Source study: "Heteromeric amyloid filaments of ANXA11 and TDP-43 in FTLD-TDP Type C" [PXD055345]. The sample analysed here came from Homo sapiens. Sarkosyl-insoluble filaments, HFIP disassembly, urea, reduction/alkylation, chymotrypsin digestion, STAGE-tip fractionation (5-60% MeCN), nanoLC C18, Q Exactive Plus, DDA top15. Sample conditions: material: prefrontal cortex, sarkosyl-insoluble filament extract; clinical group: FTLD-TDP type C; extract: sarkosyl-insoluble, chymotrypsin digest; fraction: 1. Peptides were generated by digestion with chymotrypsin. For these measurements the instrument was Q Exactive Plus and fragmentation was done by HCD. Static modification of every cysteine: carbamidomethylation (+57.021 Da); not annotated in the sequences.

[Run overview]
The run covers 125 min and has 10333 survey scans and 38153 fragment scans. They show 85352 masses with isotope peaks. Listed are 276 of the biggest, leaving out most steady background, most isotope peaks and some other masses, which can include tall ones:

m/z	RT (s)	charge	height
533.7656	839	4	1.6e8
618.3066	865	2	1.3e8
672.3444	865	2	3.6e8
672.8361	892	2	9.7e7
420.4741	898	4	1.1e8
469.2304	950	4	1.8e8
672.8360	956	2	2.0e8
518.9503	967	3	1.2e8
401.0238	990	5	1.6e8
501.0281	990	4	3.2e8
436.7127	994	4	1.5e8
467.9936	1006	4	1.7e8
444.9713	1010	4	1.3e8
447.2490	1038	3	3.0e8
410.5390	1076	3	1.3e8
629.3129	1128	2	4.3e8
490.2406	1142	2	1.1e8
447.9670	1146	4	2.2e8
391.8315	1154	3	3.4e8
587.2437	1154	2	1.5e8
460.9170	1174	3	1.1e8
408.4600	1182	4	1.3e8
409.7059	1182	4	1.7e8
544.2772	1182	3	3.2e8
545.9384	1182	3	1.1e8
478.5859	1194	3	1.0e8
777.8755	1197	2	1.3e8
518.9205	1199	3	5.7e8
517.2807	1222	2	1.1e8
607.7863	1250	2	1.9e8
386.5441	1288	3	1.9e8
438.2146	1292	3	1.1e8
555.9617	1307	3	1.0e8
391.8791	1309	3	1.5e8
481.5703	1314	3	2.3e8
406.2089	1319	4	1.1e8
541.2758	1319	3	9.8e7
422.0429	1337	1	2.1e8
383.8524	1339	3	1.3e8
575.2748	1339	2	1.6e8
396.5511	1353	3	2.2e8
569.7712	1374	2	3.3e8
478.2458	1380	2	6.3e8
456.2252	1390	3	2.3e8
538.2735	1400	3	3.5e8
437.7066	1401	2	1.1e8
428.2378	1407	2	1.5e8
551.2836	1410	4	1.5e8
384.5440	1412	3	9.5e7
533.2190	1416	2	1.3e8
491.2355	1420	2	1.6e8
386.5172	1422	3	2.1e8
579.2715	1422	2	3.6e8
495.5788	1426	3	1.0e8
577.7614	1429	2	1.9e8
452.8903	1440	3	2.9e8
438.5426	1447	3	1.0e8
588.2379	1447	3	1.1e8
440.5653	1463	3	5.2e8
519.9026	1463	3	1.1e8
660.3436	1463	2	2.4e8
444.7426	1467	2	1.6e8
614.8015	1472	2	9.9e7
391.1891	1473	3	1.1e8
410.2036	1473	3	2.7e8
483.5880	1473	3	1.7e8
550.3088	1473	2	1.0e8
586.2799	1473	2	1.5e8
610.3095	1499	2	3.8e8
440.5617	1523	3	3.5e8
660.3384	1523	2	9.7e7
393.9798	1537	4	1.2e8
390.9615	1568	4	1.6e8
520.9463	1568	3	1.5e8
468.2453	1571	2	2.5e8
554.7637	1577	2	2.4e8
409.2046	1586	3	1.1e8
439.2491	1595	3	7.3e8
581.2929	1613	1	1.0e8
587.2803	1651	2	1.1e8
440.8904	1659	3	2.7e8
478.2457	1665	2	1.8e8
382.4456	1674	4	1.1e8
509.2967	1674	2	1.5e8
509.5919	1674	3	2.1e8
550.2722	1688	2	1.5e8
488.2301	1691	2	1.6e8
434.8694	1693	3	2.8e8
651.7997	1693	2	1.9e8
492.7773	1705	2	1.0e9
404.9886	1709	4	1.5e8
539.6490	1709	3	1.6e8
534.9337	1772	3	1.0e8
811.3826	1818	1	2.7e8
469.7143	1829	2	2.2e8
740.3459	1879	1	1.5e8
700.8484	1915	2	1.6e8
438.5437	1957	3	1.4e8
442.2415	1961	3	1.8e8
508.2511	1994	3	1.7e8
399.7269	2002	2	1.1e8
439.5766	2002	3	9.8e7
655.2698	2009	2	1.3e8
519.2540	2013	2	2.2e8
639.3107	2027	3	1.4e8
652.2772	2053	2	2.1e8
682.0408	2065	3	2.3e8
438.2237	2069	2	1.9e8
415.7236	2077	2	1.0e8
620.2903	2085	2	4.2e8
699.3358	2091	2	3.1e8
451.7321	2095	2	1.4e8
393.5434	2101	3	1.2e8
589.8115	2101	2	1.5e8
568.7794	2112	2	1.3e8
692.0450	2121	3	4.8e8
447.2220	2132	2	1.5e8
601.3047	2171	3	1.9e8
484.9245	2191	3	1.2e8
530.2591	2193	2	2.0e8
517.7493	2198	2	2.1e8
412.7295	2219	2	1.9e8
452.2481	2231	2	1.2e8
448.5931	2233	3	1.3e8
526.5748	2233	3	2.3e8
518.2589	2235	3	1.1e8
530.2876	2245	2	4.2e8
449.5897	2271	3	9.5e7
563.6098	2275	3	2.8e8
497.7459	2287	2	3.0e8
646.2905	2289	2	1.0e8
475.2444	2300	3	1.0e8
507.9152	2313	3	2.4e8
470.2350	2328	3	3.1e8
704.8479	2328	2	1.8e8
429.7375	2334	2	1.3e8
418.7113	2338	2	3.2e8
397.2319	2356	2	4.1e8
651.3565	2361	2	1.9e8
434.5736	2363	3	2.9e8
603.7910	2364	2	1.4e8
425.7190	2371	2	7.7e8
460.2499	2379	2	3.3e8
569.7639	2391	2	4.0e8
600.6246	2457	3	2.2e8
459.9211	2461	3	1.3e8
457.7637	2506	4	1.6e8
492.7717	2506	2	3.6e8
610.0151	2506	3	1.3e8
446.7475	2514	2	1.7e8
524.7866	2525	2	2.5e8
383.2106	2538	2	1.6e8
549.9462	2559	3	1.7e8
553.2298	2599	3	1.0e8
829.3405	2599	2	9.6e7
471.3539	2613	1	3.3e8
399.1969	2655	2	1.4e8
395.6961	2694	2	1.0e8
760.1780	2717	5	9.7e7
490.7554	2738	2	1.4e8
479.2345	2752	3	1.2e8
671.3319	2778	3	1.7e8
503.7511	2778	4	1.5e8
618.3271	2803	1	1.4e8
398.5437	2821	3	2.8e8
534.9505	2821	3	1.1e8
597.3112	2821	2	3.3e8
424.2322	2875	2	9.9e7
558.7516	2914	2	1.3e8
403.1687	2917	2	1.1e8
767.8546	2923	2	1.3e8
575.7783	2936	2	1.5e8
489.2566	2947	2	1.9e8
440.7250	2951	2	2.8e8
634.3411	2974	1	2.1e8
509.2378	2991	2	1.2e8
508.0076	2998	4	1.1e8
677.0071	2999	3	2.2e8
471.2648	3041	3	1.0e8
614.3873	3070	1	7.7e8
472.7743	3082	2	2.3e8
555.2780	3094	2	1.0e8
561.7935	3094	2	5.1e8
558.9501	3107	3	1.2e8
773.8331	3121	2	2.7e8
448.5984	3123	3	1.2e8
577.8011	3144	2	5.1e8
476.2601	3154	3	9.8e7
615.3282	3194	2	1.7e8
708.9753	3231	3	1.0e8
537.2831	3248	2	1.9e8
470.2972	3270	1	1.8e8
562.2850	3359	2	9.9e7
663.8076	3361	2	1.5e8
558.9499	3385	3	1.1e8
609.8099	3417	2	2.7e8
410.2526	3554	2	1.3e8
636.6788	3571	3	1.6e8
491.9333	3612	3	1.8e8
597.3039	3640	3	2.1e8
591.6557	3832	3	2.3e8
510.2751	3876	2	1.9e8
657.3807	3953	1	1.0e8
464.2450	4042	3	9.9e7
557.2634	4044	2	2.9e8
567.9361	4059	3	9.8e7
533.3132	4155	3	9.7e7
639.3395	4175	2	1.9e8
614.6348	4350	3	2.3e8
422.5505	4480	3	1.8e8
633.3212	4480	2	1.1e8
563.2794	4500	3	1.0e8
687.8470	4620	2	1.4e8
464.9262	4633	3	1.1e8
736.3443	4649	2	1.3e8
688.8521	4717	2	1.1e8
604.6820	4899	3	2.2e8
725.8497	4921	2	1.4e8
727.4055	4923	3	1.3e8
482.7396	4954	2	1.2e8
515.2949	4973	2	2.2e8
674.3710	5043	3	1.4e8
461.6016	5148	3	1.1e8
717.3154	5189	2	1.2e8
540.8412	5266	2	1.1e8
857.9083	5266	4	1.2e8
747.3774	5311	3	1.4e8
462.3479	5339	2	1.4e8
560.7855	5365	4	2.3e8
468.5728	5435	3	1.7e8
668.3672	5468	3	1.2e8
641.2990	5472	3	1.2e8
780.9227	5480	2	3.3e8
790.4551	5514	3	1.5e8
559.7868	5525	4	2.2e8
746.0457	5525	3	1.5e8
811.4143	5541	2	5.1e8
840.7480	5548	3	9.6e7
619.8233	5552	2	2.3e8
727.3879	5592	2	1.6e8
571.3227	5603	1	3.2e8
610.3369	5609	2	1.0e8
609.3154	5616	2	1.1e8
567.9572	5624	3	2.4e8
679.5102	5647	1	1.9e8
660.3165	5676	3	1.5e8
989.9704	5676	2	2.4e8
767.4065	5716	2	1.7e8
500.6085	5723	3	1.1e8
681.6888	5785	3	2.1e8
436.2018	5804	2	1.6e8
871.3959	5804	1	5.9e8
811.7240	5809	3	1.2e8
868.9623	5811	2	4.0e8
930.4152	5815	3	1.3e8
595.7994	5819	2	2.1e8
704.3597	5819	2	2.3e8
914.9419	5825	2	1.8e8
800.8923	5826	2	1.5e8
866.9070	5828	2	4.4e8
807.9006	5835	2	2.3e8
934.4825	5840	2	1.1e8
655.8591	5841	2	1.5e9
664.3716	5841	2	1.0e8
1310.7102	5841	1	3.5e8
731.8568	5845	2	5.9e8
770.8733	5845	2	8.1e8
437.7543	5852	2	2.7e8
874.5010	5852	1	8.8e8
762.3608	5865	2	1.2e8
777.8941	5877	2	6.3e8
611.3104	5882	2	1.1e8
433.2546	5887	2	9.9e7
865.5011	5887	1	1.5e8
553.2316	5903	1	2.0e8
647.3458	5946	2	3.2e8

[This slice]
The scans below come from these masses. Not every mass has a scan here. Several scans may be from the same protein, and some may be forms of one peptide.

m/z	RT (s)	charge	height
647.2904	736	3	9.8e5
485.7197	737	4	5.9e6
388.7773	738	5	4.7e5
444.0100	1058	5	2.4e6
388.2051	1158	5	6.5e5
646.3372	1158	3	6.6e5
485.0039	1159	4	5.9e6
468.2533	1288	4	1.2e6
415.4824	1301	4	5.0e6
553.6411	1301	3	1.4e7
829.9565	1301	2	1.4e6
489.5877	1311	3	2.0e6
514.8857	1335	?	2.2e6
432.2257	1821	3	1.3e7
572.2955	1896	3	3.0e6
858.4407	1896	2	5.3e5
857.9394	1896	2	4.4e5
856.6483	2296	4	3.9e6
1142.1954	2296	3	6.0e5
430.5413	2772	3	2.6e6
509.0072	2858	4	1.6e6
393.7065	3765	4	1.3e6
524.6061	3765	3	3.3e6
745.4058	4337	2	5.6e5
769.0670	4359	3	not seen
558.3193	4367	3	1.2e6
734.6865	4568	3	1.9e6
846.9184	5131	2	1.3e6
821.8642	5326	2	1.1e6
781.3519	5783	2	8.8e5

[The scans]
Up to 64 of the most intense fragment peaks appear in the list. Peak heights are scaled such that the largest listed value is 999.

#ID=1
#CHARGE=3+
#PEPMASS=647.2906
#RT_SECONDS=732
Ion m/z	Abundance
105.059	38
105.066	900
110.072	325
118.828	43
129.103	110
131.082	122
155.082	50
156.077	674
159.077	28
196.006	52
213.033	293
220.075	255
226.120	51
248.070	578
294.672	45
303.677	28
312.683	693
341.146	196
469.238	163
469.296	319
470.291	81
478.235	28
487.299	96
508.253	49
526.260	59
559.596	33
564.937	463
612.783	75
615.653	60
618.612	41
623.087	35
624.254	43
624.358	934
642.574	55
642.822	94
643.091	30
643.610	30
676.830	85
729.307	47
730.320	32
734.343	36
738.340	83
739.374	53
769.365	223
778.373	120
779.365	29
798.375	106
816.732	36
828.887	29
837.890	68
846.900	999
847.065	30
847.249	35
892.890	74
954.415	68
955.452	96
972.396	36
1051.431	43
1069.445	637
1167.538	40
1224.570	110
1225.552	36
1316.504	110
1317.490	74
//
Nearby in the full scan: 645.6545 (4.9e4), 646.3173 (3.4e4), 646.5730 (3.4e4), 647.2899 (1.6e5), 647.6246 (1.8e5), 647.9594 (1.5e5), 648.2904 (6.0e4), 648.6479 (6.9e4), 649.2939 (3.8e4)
Ions assigned: y1 +H at 156.08, y5 at 624.36, y5^2 at 312.68, y8 +TDD at 955.45, y8^2 at 478.24, y10 +PD at 1167.54, y11 +G at 1224.57, y11^2 at 612.78, y12^2 +K at 676.83, y13^2 +D at 734.34, y15^2 +GA at 798.38, y16^2 +P at 846.90, y16^3 at 564.94, b2 +SC at 248.07, b13 at 1316.50, b17^2 at 892.89, y5-18^2 at 303.68, y16-18^2 at 837.89, a2 at 220.08, PG internal at 155.08, PGA internal at 226.12, PGAD internal at 341.15, PGADK internal at 469.24, PGADKG internal at 526.26, immonium H at 110.07
Potential peptides: {"SCPGADKGPDTDDPRSKH": "almost certain, 99%"}

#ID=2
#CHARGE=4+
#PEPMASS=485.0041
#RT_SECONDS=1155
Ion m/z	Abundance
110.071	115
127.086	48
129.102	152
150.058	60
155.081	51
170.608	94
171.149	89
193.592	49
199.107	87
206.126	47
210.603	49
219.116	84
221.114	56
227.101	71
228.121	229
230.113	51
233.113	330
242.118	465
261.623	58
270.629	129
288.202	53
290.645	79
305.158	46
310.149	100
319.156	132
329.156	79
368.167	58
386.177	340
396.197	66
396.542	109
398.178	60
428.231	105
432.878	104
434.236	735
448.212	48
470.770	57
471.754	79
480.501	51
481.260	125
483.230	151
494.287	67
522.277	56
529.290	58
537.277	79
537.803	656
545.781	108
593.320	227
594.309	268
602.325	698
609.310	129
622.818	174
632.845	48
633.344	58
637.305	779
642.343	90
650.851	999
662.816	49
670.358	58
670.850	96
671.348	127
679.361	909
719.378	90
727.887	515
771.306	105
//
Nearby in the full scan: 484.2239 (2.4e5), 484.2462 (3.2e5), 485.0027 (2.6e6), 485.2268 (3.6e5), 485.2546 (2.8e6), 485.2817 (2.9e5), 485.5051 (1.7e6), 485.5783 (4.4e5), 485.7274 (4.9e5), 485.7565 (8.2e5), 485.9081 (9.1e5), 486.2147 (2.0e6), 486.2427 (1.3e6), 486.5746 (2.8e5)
Ions assigned: y2 +RL at 288.20, y8^2 at 494.29, y9^2 +S at 537.80, y10^2 +E at 602.33, y11^2 +P at 650.85, y11^3 at 434.24, y12^2 +G at 679.36, y13^2 +P at 727.89, b3 +DGR at 329.16, b4 +G at 386.18, b4^2 at 193.59, b5 +P at 483.23, b5^2 at 242.12, b6^2 +P at 290.65, b7 +G at 637.31, b7^2 at 319.16, y9-17^2 at 529.29, y10-18^2 at 593.32, y11-17^2 at 642.34, y12-18^2 at 670.36, y12-17^2 at 670.85, y13-17^2 at 719.38, b4-18 at 368.17, b5-18^2 at 233.11, b7-18^2 at 310.15, a7 at 609.31, p-18^4 at 480.50, GP-28 internal at 127.09, GP internal at 155.08, PE-28 internal at 199.11, PE internal at 227.10, y12-17^2 isotope at 671.35
Potential peptides: {"DGRGPPGPESQSRAKERL": "almost certain, 99%"}

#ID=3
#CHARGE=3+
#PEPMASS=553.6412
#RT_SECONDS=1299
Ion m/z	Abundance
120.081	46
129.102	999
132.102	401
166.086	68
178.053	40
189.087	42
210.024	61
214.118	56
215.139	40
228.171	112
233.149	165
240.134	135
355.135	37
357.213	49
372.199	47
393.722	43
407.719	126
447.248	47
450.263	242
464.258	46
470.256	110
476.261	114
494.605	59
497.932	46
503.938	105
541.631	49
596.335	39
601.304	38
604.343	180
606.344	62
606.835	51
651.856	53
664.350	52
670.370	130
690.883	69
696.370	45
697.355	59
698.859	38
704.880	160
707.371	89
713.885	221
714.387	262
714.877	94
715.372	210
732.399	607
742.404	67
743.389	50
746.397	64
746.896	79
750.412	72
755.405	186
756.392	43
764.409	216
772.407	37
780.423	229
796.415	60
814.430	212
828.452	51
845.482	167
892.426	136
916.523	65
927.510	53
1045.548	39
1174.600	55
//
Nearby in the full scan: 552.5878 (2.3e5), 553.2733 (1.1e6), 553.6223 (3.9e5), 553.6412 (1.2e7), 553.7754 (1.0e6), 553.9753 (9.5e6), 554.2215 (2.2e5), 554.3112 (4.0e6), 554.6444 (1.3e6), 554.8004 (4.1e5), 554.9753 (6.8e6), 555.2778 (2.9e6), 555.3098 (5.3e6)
Ions assigned: y1 +L at 132.10, y2 +T at 233.15, y5 +RQS at 604.34, y6 +Q at 732.40, y7 +I at 845.48, y8 +A at 916.52, y10 +EE at 1174.60, y11^2 +K at 651.86, y13^2 +KE at 780.42, b2 +VK at 228.17, b3 +E at 357.21, b6 +KEE at 743.39, b6^2 at 372.20, b7 +A at 814.43, b7^2 at 407.72, b8 +I at 927.51, b8^2 at 464.26, b10^2 +QR at 606.34, b11^2 +Q at 670.37, b12^2 +S at 713.89, b13^2 +T at 764.41, y2-18 at 215.14, y6-18 at 714.39, y6-17 at 715.37, y7-17 at 828.45, y12-18^2 at 707.37, b5-18 at 596.34, b7-18 at 796.42, b12-18^2 at 704.88, b13-18^2 at 755.41, ST internal at 189.09
Potential peptides: {"VKEKEEAIQRQSTL": "almost certain, 99%"}

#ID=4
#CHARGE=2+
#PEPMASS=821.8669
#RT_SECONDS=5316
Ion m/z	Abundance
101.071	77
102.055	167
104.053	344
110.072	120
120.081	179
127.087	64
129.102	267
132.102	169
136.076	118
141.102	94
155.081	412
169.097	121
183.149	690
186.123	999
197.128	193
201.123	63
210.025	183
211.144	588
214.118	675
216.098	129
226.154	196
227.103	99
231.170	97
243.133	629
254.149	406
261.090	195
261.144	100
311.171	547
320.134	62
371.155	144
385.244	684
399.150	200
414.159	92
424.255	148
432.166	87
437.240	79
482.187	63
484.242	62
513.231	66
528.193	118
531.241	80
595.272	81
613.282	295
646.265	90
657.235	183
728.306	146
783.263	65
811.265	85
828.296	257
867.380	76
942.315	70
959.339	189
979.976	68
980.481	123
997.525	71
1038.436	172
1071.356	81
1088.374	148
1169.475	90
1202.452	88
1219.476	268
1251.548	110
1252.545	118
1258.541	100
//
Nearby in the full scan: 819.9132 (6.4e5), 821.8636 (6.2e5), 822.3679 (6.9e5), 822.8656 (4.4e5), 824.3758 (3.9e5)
Ions assigned: y1 +L at 132.10, y2 +E at 261.14, y11 at 1219.48, b2 +NV at 214.12, b3 +P at 311.17, b4 +I at 424.26, b12 at 1251.55, y2-18 at 243.13, y11-17 at 1202.45, a2 at 186.12, PEGD internal at 399.15, PIPE internal at 437.24, PEGDE internal at 528.19, PEGDEE internal at 657.24, immonium E at 102.06, immonium M at 104.05, b12 isotope at 1252.55
Potential peptides: {"NVPIPEGDEEGNMEL": "highly likely, 90%"}
Apparently also in the isolation window: ESSQVDPGTDLEPGVL (2+), giving y2 at 231.17, y4 at 385.24, b5 at 531.24, b6 at 646.27, y10 at 997.53, b12 at 1258.54

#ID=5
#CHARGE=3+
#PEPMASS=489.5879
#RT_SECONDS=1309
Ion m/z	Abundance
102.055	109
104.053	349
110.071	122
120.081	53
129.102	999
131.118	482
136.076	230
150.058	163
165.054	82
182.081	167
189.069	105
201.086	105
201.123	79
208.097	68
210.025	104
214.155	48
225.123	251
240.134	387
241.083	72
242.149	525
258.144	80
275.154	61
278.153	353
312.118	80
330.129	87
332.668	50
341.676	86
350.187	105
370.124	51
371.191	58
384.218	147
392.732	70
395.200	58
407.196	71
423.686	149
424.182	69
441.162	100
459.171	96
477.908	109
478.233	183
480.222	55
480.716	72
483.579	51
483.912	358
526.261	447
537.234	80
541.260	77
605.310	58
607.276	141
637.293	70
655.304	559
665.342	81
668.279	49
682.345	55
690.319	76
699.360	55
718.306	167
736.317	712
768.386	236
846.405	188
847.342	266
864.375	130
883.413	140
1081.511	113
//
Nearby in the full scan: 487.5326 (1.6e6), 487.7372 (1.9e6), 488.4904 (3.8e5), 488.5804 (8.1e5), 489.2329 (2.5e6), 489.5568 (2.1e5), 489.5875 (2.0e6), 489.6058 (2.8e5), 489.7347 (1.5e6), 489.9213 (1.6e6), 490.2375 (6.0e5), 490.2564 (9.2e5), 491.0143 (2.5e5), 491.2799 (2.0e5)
Ions assigned: y1 +Y at 182.08, y4 +TRS at 526.26, y5 +E at 655.30, y6 +L at 768.39, y7 +D at 883.41, y9 +PT at 1081.51, y9^2 at 541.26, y10^2 +K at 605.31, b2 +KE at 258.14, b4^2 +KP at 242.15, b6 +TD at 699.36, b6^2 at 350.19, y5-18 at 637.29, b2-18 at 240.13, b6-17 at 682.35, b6-17^2 at 341.68, p-18^3 at 483.58, p-17^3 at 483.91, immonium E at 102.06, immonium Y at 136.08
Potential peptides: {"KEKPTDLETRSY": "almost certain, 99%"}

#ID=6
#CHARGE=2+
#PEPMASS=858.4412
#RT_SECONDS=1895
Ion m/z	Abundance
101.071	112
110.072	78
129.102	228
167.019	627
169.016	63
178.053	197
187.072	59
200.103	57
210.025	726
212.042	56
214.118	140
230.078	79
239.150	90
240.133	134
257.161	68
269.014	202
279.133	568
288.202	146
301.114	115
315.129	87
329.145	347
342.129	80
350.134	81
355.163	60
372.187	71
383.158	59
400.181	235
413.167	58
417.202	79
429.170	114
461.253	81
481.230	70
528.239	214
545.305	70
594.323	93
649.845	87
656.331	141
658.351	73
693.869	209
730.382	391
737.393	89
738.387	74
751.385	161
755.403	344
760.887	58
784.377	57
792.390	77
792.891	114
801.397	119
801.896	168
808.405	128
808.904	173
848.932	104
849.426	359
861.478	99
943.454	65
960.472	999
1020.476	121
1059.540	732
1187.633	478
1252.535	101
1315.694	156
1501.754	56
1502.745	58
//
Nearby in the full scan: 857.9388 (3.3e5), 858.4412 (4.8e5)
Ions assigned: y2 +RL at 288.20, y4 +QE at 545.31, y6 +GQ at 730.38, y8 +TE at 960.47, y9 +V at 1059.54, y10 +K at 1187.63, y10^2 at 594.32, y11 +Q at 1315.69, y11^2 at 658.35, y12^2 +A at 693.87, y13 +D at 1501.75, y13^2 at 751.39, y14^2 +N at 808.41, b2 +VN at 214.12, b3 +D at 329.15, b4 +A at 400.18, b5 +Q at 528.24, b6 +K at 656.33, b7 +V at 755.40, b14^2 at 792.39, y8-17 at 943.45, b4-17 at 383.16, b7-18 at 737.39, a4 at 372.19, p-18^2 at 848.93, p-17^2 at 849.43, DA internal at 187.07, AQ internal at 200.10, ND internal at 230.08, QK internal at 257.16, NDA internal at 301.11, DAQ internal at 315.13, NDAQ internal at 429.17, immonium Q at 101.07, b14^2 isotope at 792.89, y14^2 isotope at 808.90, y13 isotope at 1502.75
Potential peptides: {"VNDAQKVTEGQQERL via the M+1 peak": "almost certain, 99%"}

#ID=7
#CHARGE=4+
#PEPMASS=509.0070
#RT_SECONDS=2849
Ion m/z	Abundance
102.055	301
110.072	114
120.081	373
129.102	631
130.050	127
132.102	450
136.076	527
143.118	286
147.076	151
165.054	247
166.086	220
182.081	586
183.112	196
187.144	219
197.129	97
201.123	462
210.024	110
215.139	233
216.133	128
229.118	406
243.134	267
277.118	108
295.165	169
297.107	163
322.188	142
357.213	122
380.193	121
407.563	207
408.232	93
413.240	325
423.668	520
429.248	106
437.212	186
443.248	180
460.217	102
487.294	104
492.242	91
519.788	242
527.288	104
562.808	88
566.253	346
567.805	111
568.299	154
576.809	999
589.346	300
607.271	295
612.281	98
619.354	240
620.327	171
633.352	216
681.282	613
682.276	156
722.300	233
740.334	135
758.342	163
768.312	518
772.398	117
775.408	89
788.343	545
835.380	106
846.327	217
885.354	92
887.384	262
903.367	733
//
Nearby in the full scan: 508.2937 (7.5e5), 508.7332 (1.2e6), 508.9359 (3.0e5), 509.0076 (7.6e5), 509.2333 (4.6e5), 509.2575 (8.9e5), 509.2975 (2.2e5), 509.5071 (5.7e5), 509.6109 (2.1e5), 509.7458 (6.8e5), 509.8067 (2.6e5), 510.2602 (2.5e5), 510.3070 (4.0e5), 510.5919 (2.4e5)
Ions assigned: y1 +F at 166.09, y2 +R at 322.19, y3 +D at 437.21, y4 +E at 566.25, y5 +D at 681.28, y6 +S at 768.31, b8^2 at 519.79, b9^2 +N at 576.81, b10^2 +L at 633.35, b9-18^2 at 567.81, b9-17^2 at 568.30, a1 at 102.06, immonium F at 120.08
Potential peptides: {"ERERKPLENLSDEDRF": "almost certain, 99%"}

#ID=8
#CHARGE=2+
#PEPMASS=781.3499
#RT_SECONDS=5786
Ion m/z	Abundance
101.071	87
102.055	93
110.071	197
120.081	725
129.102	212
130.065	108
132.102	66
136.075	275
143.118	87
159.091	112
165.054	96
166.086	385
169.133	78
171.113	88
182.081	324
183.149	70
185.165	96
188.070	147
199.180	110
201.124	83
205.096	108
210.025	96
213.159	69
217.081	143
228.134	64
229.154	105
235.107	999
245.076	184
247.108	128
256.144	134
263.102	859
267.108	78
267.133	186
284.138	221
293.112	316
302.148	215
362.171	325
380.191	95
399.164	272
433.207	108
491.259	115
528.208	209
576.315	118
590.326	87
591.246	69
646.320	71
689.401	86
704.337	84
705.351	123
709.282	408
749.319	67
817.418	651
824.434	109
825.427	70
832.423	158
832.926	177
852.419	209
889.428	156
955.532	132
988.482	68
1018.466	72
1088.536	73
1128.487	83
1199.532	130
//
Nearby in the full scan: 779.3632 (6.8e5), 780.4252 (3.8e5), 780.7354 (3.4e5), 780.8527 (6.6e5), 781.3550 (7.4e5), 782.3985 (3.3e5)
Ions assigned: y1 +Y at 182.08, y5 at 709.28, y9 at 1128.49, y10 +A at 1199.53, b2 +DF at 263.10, b3 +V at 362.17, b4 +A at 433.21, b7 +SKG at 705.35, b8 +F at 852.42, y2-18 at 293.11, a2 at 235.11, VA-28 internal at 143.12, VA internal at 171.11, GF internal at 205.10, DE-28 internal at 217.08, DE internal at 245.08, PW-28 internal at 256.14, PW internal at 284.14, GFP internal at 302.15, PWD internal at 399.16, PWDE internal at 528.21, immonium E at 102.06, immonium F at 120.08, immonium Y at 136.08, immonium W at 159.09
Potential peptides: {"DFVASKGFPWDEY via the M+1 peak": "highly likely, 90%"}

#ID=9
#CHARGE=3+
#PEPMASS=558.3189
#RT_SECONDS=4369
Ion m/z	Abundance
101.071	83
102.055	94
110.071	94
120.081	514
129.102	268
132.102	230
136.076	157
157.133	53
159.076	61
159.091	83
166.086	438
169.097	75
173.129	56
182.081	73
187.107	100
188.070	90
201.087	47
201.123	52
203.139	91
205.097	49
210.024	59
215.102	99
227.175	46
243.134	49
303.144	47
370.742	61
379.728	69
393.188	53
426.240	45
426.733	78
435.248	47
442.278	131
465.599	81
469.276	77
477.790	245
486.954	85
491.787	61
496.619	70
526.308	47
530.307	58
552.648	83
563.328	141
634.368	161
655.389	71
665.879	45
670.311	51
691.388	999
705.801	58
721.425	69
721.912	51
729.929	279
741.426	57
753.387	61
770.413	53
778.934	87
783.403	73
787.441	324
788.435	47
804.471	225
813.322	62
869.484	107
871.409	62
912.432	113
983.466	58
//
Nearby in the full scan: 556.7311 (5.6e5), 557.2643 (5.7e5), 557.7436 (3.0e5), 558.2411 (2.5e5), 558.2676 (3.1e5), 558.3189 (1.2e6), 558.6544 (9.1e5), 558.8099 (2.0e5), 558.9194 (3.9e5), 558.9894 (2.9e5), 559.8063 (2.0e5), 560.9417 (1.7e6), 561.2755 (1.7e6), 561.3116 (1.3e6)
Ions assigned: y1 +F at 166.09, y4 +QRI at 563.33, y5 +A at 634.37, y6 +G at 691.39, y7 +L at 804.47, y11^2 at 665.88, y12^2 +K at 729.93, y12^3 at 486.95, y13^2 +D at 787.44, b2 +VD at 215.10, b6 at 741.43, b7 +Q at 869.48, b7^2 at 435.25, b8^2 +L at 491.79, y13-17^2 at 778.93, b7-18^2 at 426.24, b7-17^2 at 426.73, a2 at 187.11, p-17^3 at 552.65, LE internal at 243.13, immonium Q at 101.07, immonium E at 102.06, immonium F at 120.08
Potential peptides: {"VDKRLEQLGAQRIF": "almost certain, 99%"}

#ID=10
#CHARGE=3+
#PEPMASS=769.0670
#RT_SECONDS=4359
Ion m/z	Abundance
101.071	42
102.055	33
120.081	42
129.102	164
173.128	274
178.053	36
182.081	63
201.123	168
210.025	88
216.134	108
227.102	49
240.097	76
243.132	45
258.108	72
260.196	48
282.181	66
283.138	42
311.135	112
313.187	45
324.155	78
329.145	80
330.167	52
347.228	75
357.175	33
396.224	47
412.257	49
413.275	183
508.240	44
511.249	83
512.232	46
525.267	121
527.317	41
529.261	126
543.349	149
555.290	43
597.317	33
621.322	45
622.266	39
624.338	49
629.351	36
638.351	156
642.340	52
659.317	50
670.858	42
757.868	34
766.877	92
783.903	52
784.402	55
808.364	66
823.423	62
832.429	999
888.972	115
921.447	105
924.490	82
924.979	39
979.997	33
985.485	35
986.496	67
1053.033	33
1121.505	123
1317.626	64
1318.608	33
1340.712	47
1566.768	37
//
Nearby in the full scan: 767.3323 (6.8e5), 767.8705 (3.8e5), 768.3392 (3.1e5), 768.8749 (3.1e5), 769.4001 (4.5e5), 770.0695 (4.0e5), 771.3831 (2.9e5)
Ions assigned: y2 +KL at 260.20, y3 +S at 347.23, y5 +PV at 543.35, y12 at 1340.71, y12^2 at 670.86, y14^2 +PE at 783.90, y15^2 +P at 832.43, y16^2 +L at 888.97, y17^2 +A at 924.49, y19^2 +EQ at 1053.03, b2 +SL at 201.12, b3 +E at 330.17, b5 +QA at 529.26, b6 +L at 642.34, y15-18^2 at 823.42, b5-18 at 511.25, b5-17 at 512.23, b6-18 at 624.34, b17-18^2 at 921.45, a2 at 173.13, SK internal at 216.13, PE internal at 227.10, EQ-18 internal at 240.10, LE internal at 243.13, EQ internal at 258.11, ALP internal at 282.18, EQA-18 internal at 311.14, QAL internal at 313.19, PPE internal at 324.16, EQA internal at 329.15, PVSK internal at 412.26, immonium Q at 101.07, immonium E at 102.06, y14^2 isotope at 784.40
Potential peptides: {"SLEQALPPEPKEENAEPVSKL": "almost certain, 99%"}

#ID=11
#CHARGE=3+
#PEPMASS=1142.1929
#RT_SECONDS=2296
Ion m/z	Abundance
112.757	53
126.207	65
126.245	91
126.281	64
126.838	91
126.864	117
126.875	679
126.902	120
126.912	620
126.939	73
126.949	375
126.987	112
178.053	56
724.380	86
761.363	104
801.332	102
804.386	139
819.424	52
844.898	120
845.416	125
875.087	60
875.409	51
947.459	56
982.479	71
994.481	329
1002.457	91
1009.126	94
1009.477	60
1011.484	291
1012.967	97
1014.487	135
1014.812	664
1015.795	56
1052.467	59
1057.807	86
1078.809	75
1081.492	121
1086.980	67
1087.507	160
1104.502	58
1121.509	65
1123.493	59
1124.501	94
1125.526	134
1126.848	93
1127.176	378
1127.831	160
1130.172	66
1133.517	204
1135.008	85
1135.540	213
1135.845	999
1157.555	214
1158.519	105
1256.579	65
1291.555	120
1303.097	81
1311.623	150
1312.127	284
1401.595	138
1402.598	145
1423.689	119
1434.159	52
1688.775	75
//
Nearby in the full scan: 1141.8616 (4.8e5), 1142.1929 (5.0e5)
Ions assigned: y13^2 at 804.39, y16^2 +ERE at 1011.48, y18^2 +ED at 1133.52, y21^2 +IKD at 1311.62, b7 at 801.33, b10 +IKD at 1157.56, b12 +ED at 1401.60, y18-18^2 at 1124.50, y21-17^2 at 1303.10, b17-18^2 at 1012.97, b19-17^2 at 1135.01, p-18^3 at 1135.54, p-17^3 at 1135.85, y21^2 isotope at 1312.13, b12 isotope at 1402.60
Potential peptides: {"TAQQQEDIKDEDEREARENVKREQDEAY via the M+2 peak": "about even, 50%"}

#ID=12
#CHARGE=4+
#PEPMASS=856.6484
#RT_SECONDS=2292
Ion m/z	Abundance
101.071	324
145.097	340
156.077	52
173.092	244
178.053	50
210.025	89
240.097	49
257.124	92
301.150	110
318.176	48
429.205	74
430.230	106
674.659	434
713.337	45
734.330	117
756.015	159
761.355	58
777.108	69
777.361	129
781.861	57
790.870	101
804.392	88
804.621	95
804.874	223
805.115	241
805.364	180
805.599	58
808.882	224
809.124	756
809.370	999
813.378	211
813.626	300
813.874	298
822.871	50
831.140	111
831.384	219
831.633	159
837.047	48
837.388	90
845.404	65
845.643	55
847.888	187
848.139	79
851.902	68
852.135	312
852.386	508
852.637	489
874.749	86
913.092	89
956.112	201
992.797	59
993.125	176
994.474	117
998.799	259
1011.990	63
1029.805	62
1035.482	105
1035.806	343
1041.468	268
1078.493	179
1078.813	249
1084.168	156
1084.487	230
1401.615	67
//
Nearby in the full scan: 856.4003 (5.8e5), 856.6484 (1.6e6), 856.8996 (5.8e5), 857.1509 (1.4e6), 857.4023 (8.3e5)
Ions assigned: y13^2 at 804.39, y16^3 +ERE at 674.66, y18^3 +ED at 756.02, y20^3 +KD at 837.05, y21^3 +I at 874.75, y22^3 +D at 913.09, y23^3 +E at 956.11, y24^3 +Q at 998.80, y25^3 +Q at 1041.47, y26^3 +Q at 1084.17, y26^4 at 813.38, y27^4 +A at 831.14, b2 +TA at 173.09, b3 +Q at 301.15, b4 +Q at 429.21, b12 at 1401.62, a2 at 145.10, p-18^4 at 851.90, p-17^4 at 852.14, immonium Q at 101.07, y26^4 isotope at 813.63, y26^4 2nd isotope at 813.87, y27^4 isotope at 831.38, y27^4 2nd isotope at 831.63, y20^3 isotope at 837.39, p-17^4 isotope at 852.39, p-17^4 2nd isotope at 852.64
Potential peptides: {"TAQQQEDIKDEDEREARENVKREQDEAY via the M+1 peak": "highly likely, 85%"}

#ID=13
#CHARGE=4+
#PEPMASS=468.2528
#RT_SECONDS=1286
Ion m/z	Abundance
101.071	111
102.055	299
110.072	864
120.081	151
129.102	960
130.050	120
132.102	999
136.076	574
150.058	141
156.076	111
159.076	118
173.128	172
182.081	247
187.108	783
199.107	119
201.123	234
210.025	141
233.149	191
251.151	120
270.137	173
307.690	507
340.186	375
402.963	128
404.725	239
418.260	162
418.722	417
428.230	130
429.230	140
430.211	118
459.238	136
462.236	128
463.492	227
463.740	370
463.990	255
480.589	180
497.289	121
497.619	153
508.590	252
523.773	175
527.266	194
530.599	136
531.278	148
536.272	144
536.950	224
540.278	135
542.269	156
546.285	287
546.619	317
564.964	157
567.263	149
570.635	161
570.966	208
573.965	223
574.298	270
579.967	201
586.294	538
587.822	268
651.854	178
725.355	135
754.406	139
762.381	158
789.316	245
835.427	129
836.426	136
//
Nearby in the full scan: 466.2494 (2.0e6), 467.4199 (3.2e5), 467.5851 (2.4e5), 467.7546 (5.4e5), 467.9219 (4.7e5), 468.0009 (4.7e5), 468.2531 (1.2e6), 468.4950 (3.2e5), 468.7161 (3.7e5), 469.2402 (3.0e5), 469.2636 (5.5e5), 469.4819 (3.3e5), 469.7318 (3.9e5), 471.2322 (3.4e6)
Ions assigned: y1 +L at 132.10, y2 +T at 233.15, b5 at 586.29, b7^2 +LH at 418.72, b8^2 +S at 462.24, b13^2 at 762.38, b13^3 at 508.59, b14^3 +L at 546.29, b15^3 +T at 579.97, b10-18^2 at 574.30, a2 at 159.08, p-17^4 at 463.74, immonium E at 102.06, immonium H at 110.07, p-17^4 isotope at 463.99, b14^3 isotope at 546.62
Potential peptides: {"GEKRDLHSKNKDDLTL via the M+1 peak": "highly likely, 90%"}

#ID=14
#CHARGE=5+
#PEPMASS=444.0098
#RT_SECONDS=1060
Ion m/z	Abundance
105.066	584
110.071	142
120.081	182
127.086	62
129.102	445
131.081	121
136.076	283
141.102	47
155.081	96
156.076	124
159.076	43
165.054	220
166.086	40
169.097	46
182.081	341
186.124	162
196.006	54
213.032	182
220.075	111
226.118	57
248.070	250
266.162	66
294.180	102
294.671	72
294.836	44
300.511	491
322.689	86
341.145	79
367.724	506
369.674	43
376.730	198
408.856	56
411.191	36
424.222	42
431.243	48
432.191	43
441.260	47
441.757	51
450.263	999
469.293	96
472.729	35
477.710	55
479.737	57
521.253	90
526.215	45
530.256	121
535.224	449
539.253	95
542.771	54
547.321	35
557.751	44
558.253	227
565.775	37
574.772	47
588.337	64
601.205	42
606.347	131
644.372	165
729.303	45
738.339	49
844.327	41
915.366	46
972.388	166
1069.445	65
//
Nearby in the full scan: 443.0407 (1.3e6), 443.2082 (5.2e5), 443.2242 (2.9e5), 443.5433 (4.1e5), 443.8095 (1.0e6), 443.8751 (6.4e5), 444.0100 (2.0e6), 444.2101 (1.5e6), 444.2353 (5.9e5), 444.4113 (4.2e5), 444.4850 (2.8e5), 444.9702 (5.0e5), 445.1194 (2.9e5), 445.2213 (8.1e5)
Ions assigned: y1 +F at 166.09, y2 +K at 294.18, y3 +H at 431.24, y7^2 at 450.26, y7^3 at 300.51, b2 +SC at 248.07, y7-18^2 at 441.26, a2 at 220.08, PGA internal at 226.12, PGAD internal at 341.15, PRSKH internal at 606.35, immonium H at 110.07, immonium F at 120.08
Potential peptides: {"SCPGADKGPDTDDPRSKHKF via the M+1 peak": "highly likely, 90%"}

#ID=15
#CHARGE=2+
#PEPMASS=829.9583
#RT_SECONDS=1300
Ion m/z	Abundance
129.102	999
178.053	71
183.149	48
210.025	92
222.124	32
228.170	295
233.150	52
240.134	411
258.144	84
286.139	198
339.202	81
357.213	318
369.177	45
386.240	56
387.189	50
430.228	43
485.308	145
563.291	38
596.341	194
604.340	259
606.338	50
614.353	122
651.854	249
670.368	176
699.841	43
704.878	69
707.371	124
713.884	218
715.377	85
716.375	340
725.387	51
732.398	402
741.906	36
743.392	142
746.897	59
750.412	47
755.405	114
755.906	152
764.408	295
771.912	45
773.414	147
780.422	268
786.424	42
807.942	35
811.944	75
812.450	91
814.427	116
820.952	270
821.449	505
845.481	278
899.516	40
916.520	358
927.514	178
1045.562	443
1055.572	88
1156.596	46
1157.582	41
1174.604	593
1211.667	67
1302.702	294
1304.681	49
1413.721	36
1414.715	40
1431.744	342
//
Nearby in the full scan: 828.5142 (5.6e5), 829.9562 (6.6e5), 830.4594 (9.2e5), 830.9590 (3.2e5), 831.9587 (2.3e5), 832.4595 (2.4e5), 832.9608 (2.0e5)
Same neutral mass as scan 3, at another charge and at about the same time. Recurring here: scan 3's y2, y5, y6, y7, y8, y10, y11^2 and y13^2.
Ions assigned: y2 +TL at 233.15, y5 +RQS at 604.34, y6 +Q at 732.40, y7 +I at 845.48, y8 +A at 916.52, y9 +E at 1045.56, y10 +E at 1174.60, y11 +K at 1302.70, y11^2 at 651.85, y12 +E at 1431.74, y12^2 at 716.38, y13^2 +K at 780.42, b2 +VK at 228.17, b3 +E at 357.21, b4 +K at 485.31, b5 +E at 614.35, b6 +E at 743.39, b7 +A at 814.43, b8 +I at 927.51, b9 +Q at 1055.57, b10 +R at 1211.67, b10^2 at 606.34, b11^2 +Q at 670.37, b12^2 +S at 713.88, b13^2 +T at 764.41, y4-18 at 430.23, y6-17 at 715.38, y10-18 at 1156.60, y10-17 at 1157.58, y12-18 at 1413.72, y12-17 at 1414.72, y12-18^2 at 707.37, y13-17^2 at 771.91, b3-18 at 339.20, b5-18 at 596.34, b6-18 at 725.39, b12-18^2 at 704.88, b13-18^2 at 755.41, a8 at 899.52, p-18^2 at 820.95, p-17^2 at 821.45, KE-18 internal at 240.13, KE internal at 258.14, EKE-18 internal at 369.18, KEK internal at 386.24, EKE internal at 387.19, b13-18^2 isotope at 755.91
Potential peptides: {"VKEKEEAIQRQSTL": "almost certain, 99%"}

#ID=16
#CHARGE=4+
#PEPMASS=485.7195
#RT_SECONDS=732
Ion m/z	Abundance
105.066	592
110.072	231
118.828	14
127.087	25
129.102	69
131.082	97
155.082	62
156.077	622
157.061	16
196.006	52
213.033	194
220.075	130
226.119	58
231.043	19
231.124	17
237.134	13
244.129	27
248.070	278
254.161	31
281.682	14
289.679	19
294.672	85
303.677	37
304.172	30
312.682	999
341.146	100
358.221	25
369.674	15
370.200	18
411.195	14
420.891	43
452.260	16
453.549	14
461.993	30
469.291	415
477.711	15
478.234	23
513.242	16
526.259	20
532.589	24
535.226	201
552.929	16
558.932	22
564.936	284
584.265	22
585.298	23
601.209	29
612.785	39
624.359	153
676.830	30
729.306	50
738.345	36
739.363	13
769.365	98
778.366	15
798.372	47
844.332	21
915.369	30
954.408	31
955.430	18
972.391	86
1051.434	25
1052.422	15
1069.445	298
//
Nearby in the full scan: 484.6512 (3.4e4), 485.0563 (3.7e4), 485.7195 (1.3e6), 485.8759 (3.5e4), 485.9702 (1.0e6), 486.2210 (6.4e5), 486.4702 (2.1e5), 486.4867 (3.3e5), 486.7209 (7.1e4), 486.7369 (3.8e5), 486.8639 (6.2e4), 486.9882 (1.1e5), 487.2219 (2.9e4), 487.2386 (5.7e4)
Same neutral mass as scan 1, at another charge and at about the same time. Shared peaks include that scan's y1, y5, y5^2, y8^2, y11^2, y12^2, y15^2 and y16^3.
Ions assigned: y1 +H at 156.08, y5 at 624.36, y5^2 at 312.68, y6^2 +D at 370.20, y8^2 +TD at 478.23, y11^2 +GPD at 612.79, y12^2 +K at 676.83, y15^2 +GAD at 798.37, y15^3 at 532.59, y16^3 +P at 564.94, b2 +SC at 248.07, y5-18^2 at 303.68, y5-17^2 at 304.17, a2 at 220.08, PG-28 internal at 127.09, PG internal at 155.08, PGA internal at 226.12, DK internal at 244.13, PR internal at 254.16, PGAD internal at 341.15, PRSK internal at 469.29, PGADKG internal at 526.26, immonium H at 110.07
Potential peptides: {"SCPGADKGPDTDDPRSKH": "almost certain, 99%"}

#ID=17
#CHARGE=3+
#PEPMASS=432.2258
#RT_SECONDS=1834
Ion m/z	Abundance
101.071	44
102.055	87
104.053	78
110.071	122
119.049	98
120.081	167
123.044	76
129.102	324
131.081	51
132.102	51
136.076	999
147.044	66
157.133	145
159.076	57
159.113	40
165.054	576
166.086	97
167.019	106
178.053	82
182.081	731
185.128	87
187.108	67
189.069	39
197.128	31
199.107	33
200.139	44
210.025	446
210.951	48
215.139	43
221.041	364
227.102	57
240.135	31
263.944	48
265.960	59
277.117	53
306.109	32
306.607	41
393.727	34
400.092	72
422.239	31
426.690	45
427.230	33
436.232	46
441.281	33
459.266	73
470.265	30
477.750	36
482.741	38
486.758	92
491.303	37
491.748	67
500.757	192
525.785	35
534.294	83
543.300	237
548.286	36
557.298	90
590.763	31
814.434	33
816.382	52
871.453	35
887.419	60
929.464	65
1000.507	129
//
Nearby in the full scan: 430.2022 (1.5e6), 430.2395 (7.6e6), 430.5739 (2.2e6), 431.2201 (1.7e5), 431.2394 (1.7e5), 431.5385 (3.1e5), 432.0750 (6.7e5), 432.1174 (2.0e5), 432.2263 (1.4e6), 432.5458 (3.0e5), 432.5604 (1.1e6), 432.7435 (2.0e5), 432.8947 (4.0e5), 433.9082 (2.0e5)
Ions assigned: y1 +Y at 182.08, b2 +LA at 185.13, b8^2 at 436.23, b9 +E at 1000.51, b9^2 at 500.76, b10^2 +L at 557.30, b8-18^2 at 427.23, b9-18^2 at 491.75, a2 at 157.13, immonium E at 102.06, immonium Y at 136.08
Potential peptides: {"LADRKGTEELY": "highly likely, 85%"}

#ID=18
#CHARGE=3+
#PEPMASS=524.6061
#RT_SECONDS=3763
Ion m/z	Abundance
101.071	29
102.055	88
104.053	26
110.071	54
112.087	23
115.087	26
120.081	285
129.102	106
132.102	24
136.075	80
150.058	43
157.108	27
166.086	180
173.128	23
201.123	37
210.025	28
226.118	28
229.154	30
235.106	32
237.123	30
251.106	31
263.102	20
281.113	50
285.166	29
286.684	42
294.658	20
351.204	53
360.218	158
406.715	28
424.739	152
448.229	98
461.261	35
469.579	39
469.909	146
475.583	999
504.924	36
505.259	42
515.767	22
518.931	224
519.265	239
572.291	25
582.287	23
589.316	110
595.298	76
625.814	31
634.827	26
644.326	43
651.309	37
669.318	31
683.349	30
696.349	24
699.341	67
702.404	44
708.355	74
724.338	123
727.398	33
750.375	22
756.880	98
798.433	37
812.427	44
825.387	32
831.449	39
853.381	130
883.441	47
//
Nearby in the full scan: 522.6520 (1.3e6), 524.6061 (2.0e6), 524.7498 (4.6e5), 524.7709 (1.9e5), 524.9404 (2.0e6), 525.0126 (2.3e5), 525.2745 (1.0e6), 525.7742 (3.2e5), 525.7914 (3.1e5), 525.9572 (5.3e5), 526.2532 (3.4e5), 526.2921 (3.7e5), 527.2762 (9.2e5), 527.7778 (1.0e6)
Ions assigned: y1 +F at 166.09, y5^2 at 360.22, y6^2 +E at 424.74, y9^2 +YFE at 644.33, y10^2 +Q at 708.36, b2 +RQ at 285.17, b3 +Y at 448.23, b4 +F at 595.30, b5 +E at 724.34, b6 +E at 853.38, b9^2 +IQR at 625.81, y3-17 at 461.26, y4-17 at 589.32, y5-17 at 702.40, y6-17 at 831.45, a5 at 696.35, a6 at 825.39, p-17^3 at 518.93, immonium Q at 101.07, immonium E at 102.06, immonium R-17 at 112.09, immonium F at 120.08, immonium Y at 136.08, p-17^3 isotope at 519.27
Potential peptides: {"RQYFEEIQRRF": "almost certain, 99%"}

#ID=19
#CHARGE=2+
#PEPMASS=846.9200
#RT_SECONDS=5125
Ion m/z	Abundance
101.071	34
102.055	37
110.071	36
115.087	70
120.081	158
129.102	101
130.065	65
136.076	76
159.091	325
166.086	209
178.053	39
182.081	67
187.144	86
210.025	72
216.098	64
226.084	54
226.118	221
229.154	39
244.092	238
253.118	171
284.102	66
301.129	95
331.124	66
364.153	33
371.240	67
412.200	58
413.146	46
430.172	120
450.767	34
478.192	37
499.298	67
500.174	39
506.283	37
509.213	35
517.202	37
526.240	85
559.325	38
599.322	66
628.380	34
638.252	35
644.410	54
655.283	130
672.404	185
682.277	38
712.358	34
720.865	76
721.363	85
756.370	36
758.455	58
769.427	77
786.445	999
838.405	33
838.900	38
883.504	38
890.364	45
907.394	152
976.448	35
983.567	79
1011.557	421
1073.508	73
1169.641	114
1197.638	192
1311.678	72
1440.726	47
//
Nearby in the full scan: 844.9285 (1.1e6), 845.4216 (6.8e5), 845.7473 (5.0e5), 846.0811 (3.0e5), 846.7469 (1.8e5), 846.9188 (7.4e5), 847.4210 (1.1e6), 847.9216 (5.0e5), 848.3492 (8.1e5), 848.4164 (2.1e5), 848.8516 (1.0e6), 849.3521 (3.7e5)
Ions assigned: y1 +F at 166.09, y2 +S at 253.12, y5 +WNE at 682.28, y7 +PQ at 907.39, b3 +TIR at 371.24, b5 +ST at 559.33, b6 +L at 672.40, b7 +N at 786.45, b8 +P at 883.50, b9 +Q at 1011.56, b9^2 at 506.28, b10 +W at 1197.64, b10^2 at 599.32, b11 +N at 1311.68, b12 +E at 1440.73, b12^2 at 720.87, y3-18 at 364.15, y4-18 at 478.19, y7-17 at 890.36, b7-17 at 769.43, b12-17^2 at 712.36, a2 at 187.14, a6 at 644.41, a7 at 758.46, a9 at 983.57, a10 at 1169.64, p-17^2 at 838.41, NE-28 internal at 216.10, NE-18 internal at 226.08, PQ internal at 226.12, NE internal at 244.09, WN internal at 301.13, NES internal at 331.12, PQW internal at 412.20, WNE internal at 430.17, WNES internal at 517.20, NPQW internal at 526.24, PQWNE internal at 655.28, immonium Q at 101.07, immonium E at 102.06, immonium F at 120.08, immonium W at 159.09, b12^2 isotope at 721.36, p-17^2 isotope at 838.90
Potential peptides: {"TIRSTLNPQWNESF": "almost certain, 99%"}

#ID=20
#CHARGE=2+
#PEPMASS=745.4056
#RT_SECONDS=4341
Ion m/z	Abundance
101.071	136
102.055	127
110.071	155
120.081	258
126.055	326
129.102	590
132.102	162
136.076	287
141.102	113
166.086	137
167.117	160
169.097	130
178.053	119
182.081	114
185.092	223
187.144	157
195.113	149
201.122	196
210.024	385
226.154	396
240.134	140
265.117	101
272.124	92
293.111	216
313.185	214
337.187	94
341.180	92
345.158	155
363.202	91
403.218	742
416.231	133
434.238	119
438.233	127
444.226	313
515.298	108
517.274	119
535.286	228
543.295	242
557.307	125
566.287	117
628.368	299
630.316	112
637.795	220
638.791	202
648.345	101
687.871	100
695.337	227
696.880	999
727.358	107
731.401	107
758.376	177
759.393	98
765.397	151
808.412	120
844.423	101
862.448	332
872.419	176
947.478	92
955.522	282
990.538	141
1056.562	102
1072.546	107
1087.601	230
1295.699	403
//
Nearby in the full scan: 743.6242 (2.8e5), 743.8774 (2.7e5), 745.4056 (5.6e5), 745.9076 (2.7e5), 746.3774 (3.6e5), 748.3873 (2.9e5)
Ions assigned: -
Potential peptides: not identified

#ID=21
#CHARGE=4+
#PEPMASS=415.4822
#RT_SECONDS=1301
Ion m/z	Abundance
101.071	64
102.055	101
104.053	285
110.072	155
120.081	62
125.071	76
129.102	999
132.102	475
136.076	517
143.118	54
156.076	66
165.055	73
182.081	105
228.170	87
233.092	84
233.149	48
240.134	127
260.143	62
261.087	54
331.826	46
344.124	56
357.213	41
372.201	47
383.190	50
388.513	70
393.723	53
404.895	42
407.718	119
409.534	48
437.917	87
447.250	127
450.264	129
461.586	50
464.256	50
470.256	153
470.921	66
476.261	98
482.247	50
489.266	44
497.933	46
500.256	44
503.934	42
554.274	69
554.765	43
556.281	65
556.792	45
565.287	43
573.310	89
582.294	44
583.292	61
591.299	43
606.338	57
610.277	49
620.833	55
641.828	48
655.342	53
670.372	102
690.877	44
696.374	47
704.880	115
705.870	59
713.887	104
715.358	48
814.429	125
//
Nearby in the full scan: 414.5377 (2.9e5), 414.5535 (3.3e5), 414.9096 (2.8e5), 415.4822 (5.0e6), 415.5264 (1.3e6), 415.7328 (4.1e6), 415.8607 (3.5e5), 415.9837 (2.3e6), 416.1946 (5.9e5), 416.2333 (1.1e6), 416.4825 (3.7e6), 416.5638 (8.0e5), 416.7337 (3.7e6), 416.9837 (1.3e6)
Same neutral mass as scan 3, at another charge and at about the same time. Shared peaks include scan 3's b7, b7^2, b8^2, b10^2, b11^2, b12^2, y1 and y2.
Ions assigned: y1 +L at 132.10, y2 +T at 233.15, b2 +VK at 228.17, b3 +E at 357.21, b6^2 +KEE at 372.20, b7 +A at 814.43, b7^2 at 407.72, b8^2 +I at 464.26, b10^2 +QR at 606.34, b11^2 +Q at 670.37, b11^3 at 447.25, b12^2 +S at 713.89, b12^3 at 476.26, b12-18^2 at 704.88, QRQS internal at 500.26, immonium Q at 101.07, immonium E at 102.06
Potential peptides: {"VKEKEEAIQRQSTL": "almost certain, 98%"}

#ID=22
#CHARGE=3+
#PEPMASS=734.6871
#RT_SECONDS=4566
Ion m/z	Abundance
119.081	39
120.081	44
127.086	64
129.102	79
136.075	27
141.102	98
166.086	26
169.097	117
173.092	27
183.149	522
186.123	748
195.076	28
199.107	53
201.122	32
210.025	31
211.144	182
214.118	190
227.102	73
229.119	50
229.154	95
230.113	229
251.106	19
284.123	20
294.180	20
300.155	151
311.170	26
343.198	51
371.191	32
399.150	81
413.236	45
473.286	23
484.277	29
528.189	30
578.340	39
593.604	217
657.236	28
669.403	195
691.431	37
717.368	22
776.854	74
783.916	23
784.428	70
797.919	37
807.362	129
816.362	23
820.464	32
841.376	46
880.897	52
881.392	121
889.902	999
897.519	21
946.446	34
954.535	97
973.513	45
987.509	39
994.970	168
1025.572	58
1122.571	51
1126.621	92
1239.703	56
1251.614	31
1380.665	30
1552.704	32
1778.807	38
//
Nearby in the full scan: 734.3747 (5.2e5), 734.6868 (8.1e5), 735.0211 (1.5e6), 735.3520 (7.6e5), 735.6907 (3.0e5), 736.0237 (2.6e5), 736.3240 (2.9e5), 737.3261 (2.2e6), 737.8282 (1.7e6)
Relative to scan 4, the neutral mass is about 559.32 Da heavier. Shared peaks include scan 4's b2 and b3. Shifted by that mass: scan 4's y1 to 691.43 (y5 here), y2 to 820.46 (y6 here), y11 to 1778.81 (y15 here).
Ions assigned: y1 +F at 166.09, y2 +K at 294.18, y4 +RQ at 578.34, y5 +L at 691.43, y6 +E at 820.46, y9 +GNM at 1122.57, y10 +E at 1251.61, y11 +E at 1380.67, y13 +GD at 1552.70, y13^2 at 776.85, y14^2 +E at 841.38, y15 +P at 1778.81, y15^2 at 889.90, y16^2 +I at 946.45, y17^2 +P at 994.97, b2 +NV at 214.12, b3 +P at 311.17, y15-18^2 at 880.90, y15-17^2 at 881.39, a2 at 186.12, PI-28 internal at 183.15, PE-28 internal at 199.11, PI internal at 211.14, PE internal at 227.10, PEG internal at 284.12, PEGD internal at 399.15, PEGDE internal at 528.19, PEGDEE internal at 657.24, immonium F at 120.08
Potential peptides: {"NVPIPEGDEEGNMELRQKF": "almost certain, 99%"}

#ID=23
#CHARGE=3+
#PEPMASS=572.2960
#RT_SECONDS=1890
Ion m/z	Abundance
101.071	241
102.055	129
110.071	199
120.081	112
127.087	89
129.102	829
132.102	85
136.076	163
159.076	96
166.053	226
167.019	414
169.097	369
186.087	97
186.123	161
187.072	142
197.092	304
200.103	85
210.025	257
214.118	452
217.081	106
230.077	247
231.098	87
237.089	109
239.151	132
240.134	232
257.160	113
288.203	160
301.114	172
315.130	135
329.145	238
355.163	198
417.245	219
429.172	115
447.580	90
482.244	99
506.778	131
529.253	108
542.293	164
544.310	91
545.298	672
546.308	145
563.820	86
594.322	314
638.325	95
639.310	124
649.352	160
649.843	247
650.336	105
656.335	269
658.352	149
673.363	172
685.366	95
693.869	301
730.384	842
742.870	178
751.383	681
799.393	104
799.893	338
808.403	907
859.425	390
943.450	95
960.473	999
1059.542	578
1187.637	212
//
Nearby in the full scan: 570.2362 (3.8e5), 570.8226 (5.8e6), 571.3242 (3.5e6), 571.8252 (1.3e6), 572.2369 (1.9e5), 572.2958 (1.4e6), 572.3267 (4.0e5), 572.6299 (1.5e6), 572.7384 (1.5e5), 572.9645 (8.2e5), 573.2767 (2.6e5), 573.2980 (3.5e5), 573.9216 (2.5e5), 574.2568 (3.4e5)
Ions assigned: y1 +L at 132.10, y2 +R at 288.20, y3 +E at 417.25, y4 +Q at 545.30, y5 +Q at 673.36, y6 +G at 730.38, y7 +E at 859.43, y8 +T at 960.47, y9 +V at 1059.54, y10 +K at 1187.64, y10^2 at 594.32, y11^2 +Q at 658.35, y12^2 +A at 693.87, y13^2 +D at 751.38, y14^2 +N at 808.40, b2 +VN at 214.12, b3 +D at 329.15, b6 +AQK at 656.34, y8-17 at 943.45, y11-18^2 at 649.35, y11-17^2 at 649.84, y13-17^2 at 742.87, y14-18^2 at 799.39, y14-17^2 at 799.89, b2-17 at 197.09, b6-18 at 638.33, b6-17 at 639.31, a2 at 186.12, DA-28 internal at 159.08, GQ internal at 186.09, DA internal at 187.07, AQ internal at 200.10, ND internal at 230.08, TE internal at 231.10, QK internal at 257.16, NDA internal at 301.11, DAQ internal at 315.13, NDAQ internal at 429.17, immonium Q at 101.07, immonium E at 102.06
Potential peptides: {"VNDAQKVTEGQQERL": "almost certain, 99%"}

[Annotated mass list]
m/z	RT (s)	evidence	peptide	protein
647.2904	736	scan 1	SCPGADKGPDTDDPRSKH	PRKCA
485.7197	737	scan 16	SCPGADKGPDTDDPRSKH	PRKCA
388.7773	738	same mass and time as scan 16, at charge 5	SCPGADKGPDTDDPRSKH	PRKCA
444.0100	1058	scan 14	SCPGADKGPDTDDPRSKHKF via the M+1 peak	PRKCA
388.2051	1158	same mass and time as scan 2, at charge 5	DGRGPPGPESQSRAKERL	NCOA5
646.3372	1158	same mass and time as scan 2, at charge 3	DGRGPPGPESQSRAKERL	NCOA5
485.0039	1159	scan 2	DGRGPPGPESQSRAKERL	NCOA5
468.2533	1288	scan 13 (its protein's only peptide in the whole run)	GEKRDLHSKNKDDLTL via the M+1 peak	MAP2 (rests on one peptide)
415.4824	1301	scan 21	VKEKEEAIQRQSTL	FMNL2
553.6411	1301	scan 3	VKEKEEAIQRQSTL	FMNL2
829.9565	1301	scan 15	VKEKEEAIQRQSTL	FMNL2
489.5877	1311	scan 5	KEKPTDLETRSY	NF1
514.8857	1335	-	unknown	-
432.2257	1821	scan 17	LADRKGTEELY	PRKCA
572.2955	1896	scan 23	VNDAQKVTEGQQERL	TRIM28
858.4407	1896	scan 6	VNDAQKVTEGQQERL via the M+1 peak	TRIM28
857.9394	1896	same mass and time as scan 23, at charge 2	VNDAQKVTEGQQERL	TRIM28
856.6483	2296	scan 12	TAQQQEDIKDEDEREARENVKREQDEAY via the M+1 peak	FAF1
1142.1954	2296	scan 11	TAQQQEDIKDEDEREARENVKREQDEAY via the M+2 peak (uncertain)	FAF1, if the peptide is right
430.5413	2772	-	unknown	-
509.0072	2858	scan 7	ERERKPLENLSDEDRF	FMNL2
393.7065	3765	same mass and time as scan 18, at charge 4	RQYFEEIQRRF	NCOA5
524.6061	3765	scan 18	RQYFEEIQRRF	NCOA5
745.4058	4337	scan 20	unknown	-
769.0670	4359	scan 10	SLEQALPPEPKEENAEPVSKL	FAF1
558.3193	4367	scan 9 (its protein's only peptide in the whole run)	VDKRLEQLGAQRIF	POR (rests on one peptide)
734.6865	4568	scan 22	NVPIPEGDEEGNMELRQKF	PRKCA
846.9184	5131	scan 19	TIRSTLNPQWNESF	PRKCA
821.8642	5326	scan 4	NVPIPEGDEEGNMEL	PRKCA
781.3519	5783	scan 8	DFVASKGFPWDEY via the M+1 peak	FAF1

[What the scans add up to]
- Scans 1, 4, 14, 16, 17, 19 and 22: 6 peptides of Protein kinase C alpha type (PRKCA, P17252). These scans cover residues 85-104, 214-227, 287-305 and 355-365 of its 672 residues.
- Scans 2 and 18: 2 peptides of Nuclear receptor coactivator 5 (NCOA5, Q9HCD5). These scans cover residues 153-170 and 182-192 of its 579 residues.
- Scans 3, 7, 15 and 21: 2 peptides of Formin-like protein 2 (FMNL2, Q96PY5). These scans cover residues 455-468 and 753-768 of its 1086 residues.
- Scans 8, 10 and 12: 3 peptides of FAS-associated factor 1 (FAF1, Q9UNN5). These scans cover residues 488-515, 556-576 and 601-613 of its 650 residues. Scan 11 may belong here too.